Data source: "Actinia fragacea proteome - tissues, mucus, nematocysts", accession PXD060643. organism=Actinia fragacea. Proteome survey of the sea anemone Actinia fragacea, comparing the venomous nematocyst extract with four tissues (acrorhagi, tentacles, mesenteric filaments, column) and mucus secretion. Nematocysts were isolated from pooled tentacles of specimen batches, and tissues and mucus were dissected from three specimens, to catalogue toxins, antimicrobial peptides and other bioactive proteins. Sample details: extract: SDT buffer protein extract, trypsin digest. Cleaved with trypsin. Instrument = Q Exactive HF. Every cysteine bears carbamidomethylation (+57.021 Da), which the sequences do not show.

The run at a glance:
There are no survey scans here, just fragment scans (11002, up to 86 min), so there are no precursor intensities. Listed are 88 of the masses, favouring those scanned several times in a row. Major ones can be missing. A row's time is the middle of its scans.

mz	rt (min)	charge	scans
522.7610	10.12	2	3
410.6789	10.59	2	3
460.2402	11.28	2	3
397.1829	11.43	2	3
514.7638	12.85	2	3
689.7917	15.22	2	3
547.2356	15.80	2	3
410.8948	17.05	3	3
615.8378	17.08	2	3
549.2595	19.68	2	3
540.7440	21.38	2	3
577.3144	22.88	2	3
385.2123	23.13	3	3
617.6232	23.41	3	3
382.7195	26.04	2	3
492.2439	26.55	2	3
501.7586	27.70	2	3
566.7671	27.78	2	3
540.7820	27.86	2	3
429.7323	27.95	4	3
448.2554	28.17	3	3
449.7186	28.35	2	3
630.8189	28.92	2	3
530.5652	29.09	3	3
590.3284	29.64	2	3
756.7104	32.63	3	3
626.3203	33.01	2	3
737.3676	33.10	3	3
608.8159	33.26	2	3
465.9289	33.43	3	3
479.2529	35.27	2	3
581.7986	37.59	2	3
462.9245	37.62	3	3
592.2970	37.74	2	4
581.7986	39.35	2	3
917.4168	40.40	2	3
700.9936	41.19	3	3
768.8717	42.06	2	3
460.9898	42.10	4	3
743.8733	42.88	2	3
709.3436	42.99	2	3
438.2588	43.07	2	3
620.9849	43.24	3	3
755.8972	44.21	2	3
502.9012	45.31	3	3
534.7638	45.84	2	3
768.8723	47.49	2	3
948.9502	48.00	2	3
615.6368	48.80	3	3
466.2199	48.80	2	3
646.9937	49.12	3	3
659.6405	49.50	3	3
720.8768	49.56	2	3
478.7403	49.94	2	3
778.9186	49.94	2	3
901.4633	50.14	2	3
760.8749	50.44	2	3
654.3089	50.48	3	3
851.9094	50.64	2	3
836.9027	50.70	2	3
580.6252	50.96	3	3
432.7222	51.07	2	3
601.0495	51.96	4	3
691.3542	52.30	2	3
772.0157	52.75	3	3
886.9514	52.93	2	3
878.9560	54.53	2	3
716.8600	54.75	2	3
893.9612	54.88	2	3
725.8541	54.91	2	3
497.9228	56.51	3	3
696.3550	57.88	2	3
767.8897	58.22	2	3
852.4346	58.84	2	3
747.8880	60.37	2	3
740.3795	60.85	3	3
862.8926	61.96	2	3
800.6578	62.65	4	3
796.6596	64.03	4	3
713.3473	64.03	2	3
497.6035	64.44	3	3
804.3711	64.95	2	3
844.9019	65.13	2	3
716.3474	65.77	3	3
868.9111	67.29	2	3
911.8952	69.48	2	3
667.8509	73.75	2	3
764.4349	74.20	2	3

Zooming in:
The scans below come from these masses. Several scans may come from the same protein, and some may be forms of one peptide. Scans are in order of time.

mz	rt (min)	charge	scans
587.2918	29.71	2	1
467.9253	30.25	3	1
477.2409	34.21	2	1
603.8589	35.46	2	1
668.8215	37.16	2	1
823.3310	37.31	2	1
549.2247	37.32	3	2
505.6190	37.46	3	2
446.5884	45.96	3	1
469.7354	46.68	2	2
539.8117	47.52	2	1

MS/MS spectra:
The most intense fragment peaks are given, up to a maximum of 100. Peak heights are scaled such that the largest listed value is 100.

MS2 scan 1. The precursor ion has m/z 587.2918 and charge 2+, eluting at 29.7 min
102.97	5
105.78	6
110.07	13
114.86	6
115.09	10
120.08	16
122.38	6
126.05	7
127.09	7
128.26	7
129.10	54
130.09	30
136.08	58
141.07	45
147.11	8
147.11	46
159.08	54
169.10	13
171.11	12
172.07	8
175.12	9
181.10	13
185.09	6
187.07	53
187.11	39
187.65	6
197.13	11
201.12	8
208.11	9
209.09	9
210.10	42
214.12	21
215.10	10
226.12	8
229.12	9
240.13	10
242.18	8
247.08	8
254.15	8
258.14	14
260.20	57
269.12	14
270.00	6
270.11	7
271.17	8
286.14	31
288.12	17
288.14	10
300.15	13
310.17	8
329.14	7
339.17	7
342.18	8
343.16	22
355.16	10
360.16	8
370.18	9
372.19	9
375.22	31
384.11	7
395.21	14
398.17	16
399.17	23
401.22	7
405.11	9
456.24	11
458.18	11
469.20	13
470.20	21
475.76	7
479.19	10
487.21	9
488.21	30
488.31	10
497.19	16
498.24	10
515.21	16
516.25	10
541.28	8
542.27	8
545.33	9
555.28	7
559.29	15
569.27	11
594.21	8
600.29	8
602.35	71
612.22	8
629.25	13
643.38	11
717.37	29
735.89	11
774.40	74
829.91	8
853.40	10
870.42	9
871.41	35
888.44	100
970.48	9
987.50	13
Fragment assignments:
m/z 888.44: y9
m/z 774.40: y8
m/z 602.35: y6
m/z 260.20: y2
m/z 159.08: a2
m/z 129.10: y1-18
m/z 187.07: b2
m/z 147.11: y1
m/z 187.11: internal DV-28
m/z 871.41: y9-17
m/z 286.14: b3
m/z 375.22: y3
m/z 130.09: y1-17
m/z 717.37: y7
m/z 343.16: internal DGGL
m/z 214.12: internal VN
m/z 258.14: a3
m/z 987.50: y10
m/z 629.25: b7
m/z 171.11: internal GL
m/z 215.10: internal DV
m/z 488.31: y4
m/z 229.12: internal LD
m/z 970.48: y10-17
m/z 545.33: y5
m/z 242.18: y2-18
m/z 201.12: internal LD-28
m/z 612.22: b7-17
m/z 172.07: internal NG
m/z 329.14: internal DVN
Candidate sequences:
1) ADVNGDGGLDLK	0.99
From: Reticulocalbin-2-like (LOC116288785, A0A6P8HFX3, Actinia tenebrosa)

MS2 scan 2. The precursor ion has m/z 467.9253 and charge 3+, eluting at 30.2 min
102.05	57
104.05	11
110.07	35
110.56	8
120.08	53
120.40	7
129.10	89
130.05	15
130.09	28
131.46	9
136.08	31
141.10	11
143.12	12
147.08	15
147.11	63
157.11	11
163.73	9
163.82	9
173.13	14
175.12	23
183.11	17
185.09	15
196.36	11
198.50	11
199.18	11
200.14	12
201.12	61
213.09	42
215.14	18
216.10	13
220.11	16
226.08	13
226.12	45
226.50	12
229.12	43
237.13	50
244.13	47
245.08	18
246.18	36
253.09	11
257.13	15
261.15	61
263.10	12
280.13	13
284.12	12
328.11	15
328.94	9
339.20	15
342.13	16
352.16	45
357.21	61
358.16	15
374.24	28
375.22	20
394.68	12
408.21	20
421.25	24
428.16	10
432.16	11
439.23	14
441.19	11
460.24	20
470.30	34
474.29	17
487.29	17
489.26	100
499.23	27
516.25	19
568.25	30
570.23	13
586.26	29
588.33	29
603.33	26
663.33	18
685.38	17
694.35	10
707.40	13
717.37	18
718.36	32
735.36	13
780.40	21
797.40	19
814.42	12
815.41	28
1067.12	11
Fragment assignments:
m/z 489.26: y4
m/z 129.10: y1-18
m/z 147.11: y1
m/z 357.21: b3
m/z 261.15: y2
m/z 102.05: Imm-E
m/z 244.13: b2
m/z 226.12: b2-18
m/z 470.30: b4
m/z 588.33: y5
m/z 374.24: y3
m/z 130.09: y1-17
m/z 797.40: b7-17
m/z 717.37: y6
m/z 685.38: b6
m/z 339.20: b3-18
m/z 814.42: b7
Candidate sequences:
1) KDIITNEVDLNK	0.99
From: Reticulocalbin-2-like (LOC116288785, A0A6P8HFX3, Actinia tenebrosa)

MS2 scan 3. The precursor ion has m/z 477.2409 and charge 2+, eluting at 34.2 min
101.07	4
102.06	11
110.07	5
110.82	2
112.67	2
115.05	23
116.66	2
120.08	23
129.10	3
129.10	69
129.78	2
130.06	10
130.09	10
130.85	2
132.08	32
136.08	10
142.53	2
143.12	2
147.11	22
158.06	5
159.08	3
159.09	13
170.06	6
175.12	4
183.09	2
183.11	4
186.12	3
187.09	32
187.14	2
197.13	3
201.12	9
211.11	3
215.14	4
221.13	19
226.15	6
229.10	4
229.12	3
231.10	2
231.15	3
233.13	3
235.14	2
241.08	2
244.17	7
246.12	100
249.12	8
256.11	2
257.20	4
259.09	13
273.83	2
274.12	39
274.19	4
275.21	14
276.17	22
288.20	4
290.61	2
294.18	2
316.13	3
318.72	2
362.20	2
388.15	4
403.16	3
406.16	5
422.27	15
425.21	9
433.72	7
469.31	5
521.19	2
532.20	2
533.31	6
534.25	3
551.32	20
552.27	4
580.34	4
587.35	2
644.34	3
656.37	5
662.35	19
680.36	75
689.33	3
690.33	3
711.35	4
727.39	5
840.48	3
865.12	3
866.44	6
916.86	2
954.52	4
Fragment assignments:
m/z 246.12: a2
m/z 680.36: y5
m/z 129.10: y1-18
m/z 274.12: b2
m/z 120.08: Imm-F
m/z 276.17: internal FK
m/z 147.11: y1
m/z 551.32: y4
m/z 662.35: y5-18
m/z 422.27: y3
m/z 275.21: y2
m/z 159.09: Imm-W
m/z 259.09: internal EE
m/z 102.06: Imm-E
m/z 130.09: y1-17
m/z 425.21: y6-17(2+)
m/z 433.72: y6(2+)
m/z 533.31: y4-18
m/z 866.44: y6
m/z 406.16: internal EEF
m/z 388.15: internal EEF-18
m/z 257.20: y2-18
m/z 534.25: internal EEFK
m/z 403.16: b3
m/z 316.13: internal WE
m/z 241.08: internal EE-18
m/z 256.11: b2-18
m/z 532.20: b4
m/z 231.10: internal EE-28
Candidate sequences:
1) SWEEFKK	0.99
From: Reticulocalbin-2-like (LOC116288785, A0A6P8HFX3, Actinia tenebrosa)

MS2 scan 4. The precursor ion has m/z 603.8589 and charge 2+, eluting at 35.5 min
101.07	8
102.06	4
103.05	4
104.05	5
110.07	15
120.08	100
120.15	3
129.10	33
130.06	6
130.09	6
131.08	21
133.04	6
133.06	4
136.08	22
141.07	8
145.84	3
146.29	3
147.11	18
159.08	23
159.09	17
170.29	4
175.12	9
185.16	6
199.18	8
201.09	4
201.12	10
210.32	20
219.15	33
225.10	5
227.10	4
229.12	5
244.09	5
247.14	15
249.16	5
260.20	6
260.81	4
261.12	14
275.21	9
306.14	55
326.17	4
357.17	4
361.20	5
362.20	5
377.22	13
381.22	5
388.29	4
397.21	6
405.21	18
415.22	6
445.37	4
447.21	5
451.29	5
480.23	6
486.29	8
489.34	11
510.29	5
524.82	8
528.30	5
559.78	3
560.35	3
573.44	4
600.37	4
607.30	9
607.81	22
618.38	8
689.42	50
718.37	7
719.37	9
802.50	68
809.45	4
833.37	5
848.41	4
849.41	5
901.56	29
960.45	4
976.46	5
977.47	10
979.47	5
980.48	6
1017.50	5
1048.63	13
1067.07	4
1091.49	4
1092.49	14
Fragment assignments:
m/z 120.08: Imm-F
m/z 802.50: y7
m/z 306.14: b3
m/z 689.42: y6
m/z 219.15: internal FV-28
m/z 129.10: y1-18
m/z 901.56: y8
m/z 159.08: b2
m/z 131.08: a2
m/z 405.21: b4
m/z 147.11: y1
m/z 247.14: internal FV
m/z 1048.63: y9
m/z 377.22: a4
m/z 489.34: y4
m/z 275.21: y2
m/z 524.82: y9(2+)
m/z 141.07: b2-18
m/z 618.38: y5
m/z 718.37: b7
m/z 415.22: internal IAET
m/z 130.09: y1-17
m/z 451.29: y8(2+)
m/z 102.06: Imm-E
m/z 600.37: y5-18
m/z 388.29: y3
m/z 201.09: internal AE
m/z 560.35: y10(2+)
Candidate sequences:
1) SAFVIAETLKK	0.99
From: Reticulocalbin-2-like (LOC116288785, A0A6P8HFX3, Actinia tenebrosa)

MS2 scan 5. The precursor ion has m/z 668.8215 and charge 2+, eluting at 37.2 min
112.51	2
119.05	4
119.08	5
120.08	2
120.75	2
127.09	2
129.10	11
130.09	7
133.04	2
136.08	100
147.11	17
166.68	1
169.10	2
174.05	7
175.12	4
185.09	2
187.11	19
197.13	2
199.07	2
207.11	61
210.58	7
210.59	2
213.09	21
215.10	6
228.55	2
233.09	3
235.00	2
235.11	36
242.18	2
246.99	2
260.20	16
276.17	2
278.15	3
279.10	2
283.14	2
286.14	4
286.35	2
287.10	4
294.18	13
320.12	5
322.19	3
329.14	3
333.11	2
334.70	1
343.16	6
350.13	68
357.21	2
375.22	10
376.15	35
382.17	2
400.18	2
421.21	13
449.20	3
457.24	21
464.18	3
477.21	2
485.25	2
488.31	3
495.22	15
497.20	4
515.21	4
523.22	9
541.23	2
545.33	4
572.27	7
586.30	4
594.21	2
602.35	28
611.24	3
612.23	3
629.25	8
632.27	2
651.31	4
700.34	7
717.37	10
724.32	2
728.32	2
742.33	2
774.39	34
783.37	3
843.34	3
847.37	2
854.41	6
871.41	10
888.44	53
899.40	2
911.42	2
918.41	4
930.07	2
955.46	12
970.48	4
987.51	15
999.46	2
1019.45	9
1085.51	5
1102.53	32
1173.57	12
Relative to scan 1, the neutral mass is about 163.06 Da heavier. The peaks in common include that scan's y3, y4, y5, y6, y7, y8, y9 and y10. Shifted by that mass: scan 1's b2 to 350.13 (b3 here), b3 to 449.20 (b4 here).
Fragment assignments:
m/z 136.08: Imm-Y
m/z 350.13: b3
m/z 207.11: a2
m/z 888.44: y9
m/z 235.11: b2
m/z 774.39: y8
m/z 1102.53: y11
m/z 602.35: y6
m/z 187.11: internal DV-28
m/z 147.11: y1
m/z 260.20: y2
m/z 987.51: y10
m/z 421.21: a4
m/z 1173.57: y12
m/z 129.10: y1-18
m/z 375.22: y3
m/z 871.41: y9-17
m/z 717.37: y7
m/z 130.09: y1-17
m/z 343.16: internal DGGL
m/z 215.10: internal DV
m/z 1085.51: y11-17
m/z 287.10: internal NGD
m/z 545.33: y5
m/z 286.14: internal ADV
m/z 970.48: y10-17
m/z 488.31: y4
m/z 449.20: b4
m/z 329.14: internal DVN
m/z 357.21: y3-18
m/z 400.18: internal ADVN
m/z 485.25: y10-18(2+)
m/z 242.18: y2-18
Candidate sequences:
1) YADVNGDGGLDLK	0.99
From: Reticulocalbin-2-like (LOC116288785, A0A6P8HFX3, Actinia tenebrosa)

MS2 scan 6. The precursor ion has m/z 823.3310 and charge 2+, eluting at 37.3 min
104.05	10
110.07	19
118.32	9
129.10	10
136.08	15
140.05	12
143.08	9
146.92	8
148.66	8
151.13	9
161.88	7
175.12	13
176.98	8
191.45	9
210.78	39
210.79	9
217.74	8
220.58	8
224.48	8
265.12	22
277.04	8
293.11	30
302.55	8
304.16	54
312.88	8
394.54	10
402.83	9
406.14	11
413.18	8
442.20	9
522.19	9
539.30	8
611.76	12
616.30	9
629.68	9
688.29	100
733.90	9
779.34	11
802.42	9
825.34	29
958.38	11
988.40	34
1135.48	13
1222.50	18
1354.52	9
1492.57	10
Fragment assignments:
m/z 688.29: y6
m/z 304.16: y2
m/z 988.40: y8
m/z 293.11: b2
m/z 825.34: y7
m/z 265.12: a2
m/z 110.07: Imm-H
m/z 1222.50: y10
m/z 136.08: Imm-Y
m/z 1135.48: y9
m/z 175.12: y1
m/z 611.76: y10(2+)
m/z 958.38: b7
m/z 406.14: b3-18
m/z 104.05: Imm-M
m/z 413.18: y7(2+)
Candidate sequences:
1) EYMSFYHPGDDER	0.99
From: Reticulocalbin-2-like (LOC116288785, A0A6P8HFX3, Actinia tenebrosa)

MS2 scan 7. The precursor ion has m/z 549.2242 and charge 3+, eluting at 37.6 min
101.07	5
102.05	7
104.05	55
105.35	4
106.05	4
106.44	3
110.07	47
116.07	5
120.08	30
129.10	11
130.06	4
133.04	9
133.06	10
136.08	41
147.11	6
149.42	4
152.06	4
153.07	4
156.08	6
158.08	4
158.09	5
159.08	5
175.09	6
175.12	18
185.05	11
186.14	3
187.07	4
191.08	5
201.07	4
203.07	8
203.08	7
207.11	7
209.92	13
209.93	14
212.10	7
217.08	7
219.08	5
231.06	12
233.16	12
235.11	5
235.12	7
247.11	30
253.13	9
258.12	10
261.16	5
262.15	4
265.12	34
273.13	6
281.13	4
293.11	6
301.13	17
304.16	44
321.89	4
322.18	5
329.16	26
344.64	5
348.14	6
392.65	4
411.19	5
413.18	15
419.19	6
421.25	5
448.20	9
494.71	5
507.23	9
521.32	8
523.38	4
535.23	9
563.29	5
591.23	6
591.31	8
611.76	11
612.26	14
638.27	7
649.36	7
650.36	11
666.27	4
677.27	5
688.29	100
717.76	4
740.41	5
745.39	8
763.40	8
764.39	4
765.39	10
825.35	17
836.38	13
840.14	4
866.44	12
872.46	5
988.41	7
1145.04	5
The same neutral mass as scan 6, in a different charge state and at about the same time. Shared peaks include scan 6's b2, y1, y2, y6, y7, y7(2+), y8 and y10(2+).
Fragment assignments:
m/z 688.29: y6
m/z 104.05: Imm-M
m/z 110.07: Imm-H
m/z 304.16: y2
m/z 136.08: Imm-Y
m/z 265.12: a2
m/z 120.08: Imm-F
m/z 175.12: y1
m/z 825.35: y7
m/z 301.13: internal YH
m/z 413.18: y7(2+)
m/z 612.26: y10(2+)+i
m/z 231.06: internal DD
m/z 611.76: y10(2+)
m/z 535.23: internal SFYH
m/z 448.20: internal FYH
m/z 203.07: internal DD-28
m/z 207.11: internal SF-28
m/z 988.41: y8
m/z 235.12: internal HP
m/z 102.05: a1
m/z 293.11: b2
m/z 591.23: y5
m/z 273.13: internal YH-28
m/z 419.19: y3
m/z 219.08: internal MS
m/z 494.71: y8(2+)
m/z 191.08: internal MS-28
m/z 235.11: internal SF
m/z 158.09: y1-17
m/z 344.64: y6(2+)
m/z 677.27: y11(2+)
m/z 201.07: internal MS-18
Candidate sequences:
1) EYMSFYHPGDDER	0.99
From: Reticulocalbin-2-like (LOC116288785, A0A6P8HFX3, Actinia tenebrosa)

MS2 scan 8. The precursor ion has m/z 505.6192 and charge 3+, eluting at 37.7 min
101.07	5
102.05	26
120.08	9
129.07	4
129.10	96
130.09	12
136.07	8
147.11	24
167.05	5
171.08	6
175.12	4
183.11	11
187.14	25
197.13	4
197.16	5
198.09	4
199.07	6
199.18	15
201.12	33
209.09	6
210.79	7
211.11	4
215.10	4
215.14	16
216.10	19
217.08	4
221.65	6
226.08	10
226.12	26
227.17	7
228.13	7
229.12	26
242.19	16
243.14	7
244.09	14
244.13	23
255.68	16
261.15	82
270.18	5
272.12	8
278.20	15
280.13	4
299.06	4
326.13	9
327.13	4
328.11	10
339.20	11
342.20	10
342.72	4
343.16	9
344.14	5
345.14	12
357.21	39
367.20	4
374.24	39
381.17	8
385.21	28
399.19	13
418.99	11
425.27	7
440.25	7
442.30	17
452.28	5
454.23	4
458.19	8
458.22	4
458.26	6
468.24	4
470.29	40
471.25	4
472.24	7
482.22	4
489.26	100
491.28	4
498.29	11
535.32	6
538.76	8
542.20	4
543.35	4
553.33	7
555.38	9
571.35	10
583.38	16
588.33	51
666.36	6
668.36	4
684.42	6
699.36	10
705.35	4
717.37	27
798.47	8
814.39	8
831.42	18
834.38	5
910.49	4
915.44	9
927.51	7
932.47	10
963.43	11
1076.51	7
Compared with scan 2, the neutral mass is about 113.08 Da heavier. Shared peaks include that scan's y1, y2, y3, y4, y5 and y6. Shifted by that mass: scan 2's b2 to 357.21 (b3 here), b3 to 470.29 (b4 here), b4 to 583.38 (b5 here), b6 to 798.47 (b7 here), b7 to 927.51 (b8 here).
Fragment assignments:
m/z 489.26: y4
m/z 129.10: y1-18
m/z 261.15: y2
m/z 588.33: y5
m/z 470.29: b4
m/z 357.21: b3
m/z 374.24: y3
m/z 201.12: internal DI-28
m/z 717.37: y6
m/z 102.05: Imm-E
m/z 229.12: internal DI
m/z 187.14: internal IT-28
m/z 147.11: y1
m/z 244.13: y2-17
m/z 216.10: internal TN
m/z 831.42: y7
m/z 442.30: a4
m/z 583.38: b5
m/z 215.14: internal IT
m/z 242.19: b2
m/z 199.18: internal II-28
m/z 244.09: internal NE
m/z 130.09: y1-17
m/z 345.14: internal TNE
m/z 339.20: b3-18
m/z 932.47: y8
m/z 699.36: y6-18
m/z 226.08: internal NE-18
m/z 342.20: internal DII
m/z 555.38: a5
m/z 326.13: internal EVD-18
m/z 343.16: internal NEV
m/z 915.44: y8-17
m/z 814.39: y7-17
m/z 458.19: internal NEVD
m/z 798.47: b7
m/z 472.24: y4-17
m/z 228.13: internal LN
m/z 243.14: y2-18
m/z 227.17: internal II
m/z 927.51: b8
m/z 684.42: b6
m/z 344.14: internal EVD
m/z 452.28: b4-18
m/z 215.10: internal VD
m/z 198.09: internal TN-18
m/z 458.22: y8-17(2+)
m/z 197.13: internal IT-18
m/z 327.13: internal TNE-18
m/z 342.72: b6(2+)
m/z 910.49: b8-17
m/z 471.25: y4-18
Candidate sequences:
1) LKDIITNEVDLNK	0.99
From: Reticulocalbin-2-like (LOC116288785, A0A6P8HFX3, Actinia tenebrosa)

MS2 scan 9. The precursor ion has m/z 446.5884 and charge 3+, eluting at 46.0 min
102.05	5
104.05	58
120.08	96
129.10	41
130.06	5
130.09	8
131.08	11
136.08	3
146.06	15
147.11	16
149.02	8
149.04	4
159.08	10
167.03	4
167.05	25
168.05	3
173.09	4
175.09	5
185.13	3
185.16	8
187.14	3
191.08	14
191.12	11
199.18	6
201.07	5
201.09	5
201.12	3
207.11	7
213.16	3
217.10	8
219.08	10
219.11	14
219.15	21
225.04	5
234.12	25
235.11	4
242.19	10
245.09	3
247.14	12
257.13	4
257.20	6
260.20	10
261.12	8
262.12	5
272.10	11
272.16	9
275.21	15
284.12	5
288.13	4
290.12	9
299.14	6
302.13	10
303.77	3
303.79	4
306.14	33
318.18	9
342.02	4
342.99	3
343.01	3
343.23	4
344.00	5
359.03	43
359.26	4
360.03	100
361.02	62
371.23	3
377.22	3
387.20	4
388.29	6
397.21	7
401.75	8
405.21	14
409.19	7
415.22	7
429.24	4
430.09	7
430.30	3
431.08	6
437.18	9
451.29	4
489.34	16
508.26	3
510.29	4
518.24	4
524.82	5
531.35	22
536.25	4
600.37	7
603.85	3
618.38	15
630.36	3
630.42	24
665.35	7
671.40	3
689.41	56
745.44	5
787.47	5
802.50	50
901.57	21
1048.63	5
Against scan 4, this peptide measures about 131.04 Da heavier. The peaks in common include that scan's y4, y5, y6, y7, y8, y8(2+), y9 and y9(2+). Shifted by that mass: that scan's b2 to 290.12 (b3 here), b3 to 437.18 (b4 here), b4 to 536.25 (b5 here).
Fragment assignments:
m/z 120.08: Imm-F
m/z 104.05: Imm-M
m/z 689.41: y6
m/z 802.50: y7
m/z 129.10: y1-18
m/z 306.14: internal SAF
m/z 901.57: y8
m/z 147.11: y1
m/z 489.34: y4
m/z 618.38: y5
m/z 275.21: y2
m/z 191.08: a2
m/z 405.21: internal SAFV
m/z 272.10: b3-18
m/z 219.08: b2
m/z 302.13: internal AET
m/z 437.18: b4
m/z 290.12: b3
m/z 318.18: internal AFV
m/z 130.09: y1-17
m/z 401.75: y7(2+)
m/z 409.19: a4
m/z 600.37: y5-18
m/z 415.22: internal IAET
m/z 257.20: y2-18
m/z 388.29: y3
m/z 102.05: Imm-E
m/z 524.82: y9(2+)
m/z 201.07: b2-18
m/z 262.12: a3
m/z 1048.63: y9
m/z 284.12: internal AET-18
m/z 343.23: internal TLK
m/z 518.24: b5-18
m/z 536.25: b5
m/z 451.29: y8(2+)
m/z 288.13: internal SAF-18
m/z 671.40: y6-18
m/z 508.26: a5
m/z 603.85: y11(2+)
Candidate sequences:
1) MSAFVIAETLKK	0.99
From: Reticulocalbin-2-like (LOC116288785, A0A6P8HFX3, Actinia tenebrosa)

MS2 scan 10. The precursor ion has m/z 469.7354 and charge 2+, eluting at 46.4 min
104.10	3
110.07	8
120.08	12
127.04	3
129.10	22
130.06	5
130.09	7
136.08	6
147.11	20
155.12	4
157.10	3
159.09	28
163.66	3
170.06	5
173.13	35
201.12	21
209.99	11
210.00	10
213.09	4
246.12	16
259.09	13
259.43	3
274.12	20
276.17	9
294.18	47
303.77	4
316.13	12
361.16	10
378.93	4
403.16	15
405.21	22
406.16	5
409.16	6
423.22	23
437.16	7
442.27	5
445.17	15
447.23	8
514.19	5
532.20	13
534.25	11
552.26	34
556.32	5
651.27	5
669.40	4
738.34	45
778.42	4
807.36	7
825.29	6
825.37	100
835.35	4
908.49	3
Fragment assignments:
m/z 825.37: y6
m/z 294.18: y2
m/z 738.34: y5
m/z 173.13: a2
m/z 552.26: y4
m/z 159.09: Imm-W
m/z 423.22: y3
m/z 129.10: y1-18
m/z 405.21: y3-18
m/z 201.12: b2
m/z 274.12: internal SW
m/z 147.11: y1
m/z 246.12: internal SW-28
m/z 445.17: internal WEE
m/z 403.16: internal SWE
m/z 259.09: internal EE
m/z 532.20: internal SWEE
m/z 120.08: Imm-F
m/z 316.13: internal WE
m/z 534.25: y4-18
m/z 361.16: y5-17(2+)
m/z 276.17: y2-18
m/z 807.36: y6-18
m/z 130.09: y1-17
m/z 406.16: internal EEF
Candidate sequences:
1) ISWEEFK	0.99
From: Reticulocalbin-2-like (LOC116288785, A0A6P8HFX3, Actinia tenebrosa)

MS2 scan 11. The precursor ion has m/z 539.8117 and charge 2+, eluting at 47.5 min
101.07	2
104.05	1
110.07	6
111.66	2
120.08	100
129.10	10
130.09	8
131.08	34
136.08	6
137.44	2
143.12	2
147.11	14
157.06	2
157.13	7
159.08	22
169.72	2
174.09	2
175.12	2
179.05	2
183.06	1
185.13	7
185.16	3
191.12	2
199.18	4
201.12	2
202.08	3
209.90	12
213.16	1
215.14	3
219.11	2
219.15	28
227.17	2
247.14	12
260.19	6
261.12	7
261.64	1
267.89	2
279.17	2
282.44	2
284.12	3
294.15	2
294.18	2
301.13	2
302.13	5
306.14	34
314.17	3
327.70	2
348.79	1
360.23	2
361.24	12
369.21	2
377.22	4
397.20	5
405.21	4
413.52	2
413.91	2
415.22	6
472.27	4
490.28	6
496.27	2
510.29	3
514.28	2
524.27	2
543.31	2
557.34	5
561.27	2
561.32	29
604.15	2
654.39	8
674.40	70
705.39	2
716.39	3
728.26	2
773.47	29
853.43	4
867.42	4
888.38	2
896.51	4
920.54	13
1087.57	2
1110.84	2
Against scan 4, this peptide measures about 128.09 Da lighter. The peaks in common include that scan's b2, b3, b4 and y1. Moved by the same mass: that scan's y3 to 260.19 (y2 here), y4 to 361.24 (y3 here), y5 to 490.28 (y4 here), y6 to 561.32 (y5 here), y7 to 674.40 (y6 here).
Fragment assignments:
m/z 120.08: Imm-F
m/z 674.40: y6
m/z 306.14: b3
m/z 131.08: a2
m/z 773.47: y7
m/z 561.32: y5
m/z 219.15: internal FV-28
m/z 159.08: b2
m/z 147.11: y1
m/z 920.54: y8
m/z 247.14: internal FV
m/z 361.24: y3
m/z 129.10: y1-18
m/z 130.09: y1-17
m/z 157.13: internal IA-28
m/z 185.13: internal IA
m/z 490.28: y4
m/z 260.19: y2
m/z 415.22: internal IAET
m/z 302.13: internal AET
m/z 405.21: b4
m/z 377.22: a4
m/z 472.27: y4-18
m/z 185.16: internal VI-28
m/z 284.12: internal AET-18
m/z 314.17: internal IAE
m/z 215.14: internal TL
m/z 219.11: internal AF
m/z 191.12: internal AF-28
m/z 543.31: y5-18
m/z 360.23: internal FVI
m/z 213.16: internal VI
Candidate sequences:
1) SAFVIAETLK	0.99
From: Reticulocalbin-2-like (LOC116288785, A0A6P8HFX3, Actinia tenebrosa)

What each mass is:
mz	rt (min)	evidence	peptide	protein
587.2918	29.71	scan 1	ADVNGDGGLDLK	Reticulocalbin-2-like (A0A6P8HFX3)
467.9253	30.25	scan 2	KDIITNEVDLNK	Reticulocalbin-2-like (A0A6P8HFX3)
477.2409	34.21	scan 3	SWEEFKK	Reticulocalbin-2-like (A0A6P8HFX3)
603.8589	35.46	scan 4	SAFVIAETLKK	Reticulocalbin-2-like (A0A6P8HFX3)
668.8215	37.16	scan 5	YADVNGDGGLDLK	Reticulocalbin-2-like (A0A6P8HFX3)
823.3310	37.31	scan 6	EYMSFYHPGDDER	Reticulocalbin-2-like (A0A6P8HFX3)
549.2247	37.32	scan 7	EYMSFYHPGDDER	Reticulocalbin-2-like (A0A6P8HFX3)
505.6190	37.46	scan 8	LKDIITNEVDLNK	Reticulocalbin-2-like (A0A6P8HFX3)
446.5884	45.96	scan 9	MSAFVIAETLKK	Reticulocalbin-2-like (A0A6P8HFX3)
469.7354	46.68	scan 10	ISWEEFK	Reticulocalbin-2-like (A0A6P8HFX3)
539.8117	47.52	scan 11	SAFVIAETLK	Reticulocalbin-2-like (A0A6P8HFX3)

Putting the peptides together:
- Scans 1, 2, 3, 4, 5, 6, 7, 8, 9, 10 and 11: 10 peptides of Reticulocalbin-2-like (LOC116288785, A0A6P8HFX3, Actinia tenebrosa). These scans cover residues 146-158, 198-205 and 227-264 of its 370 residues.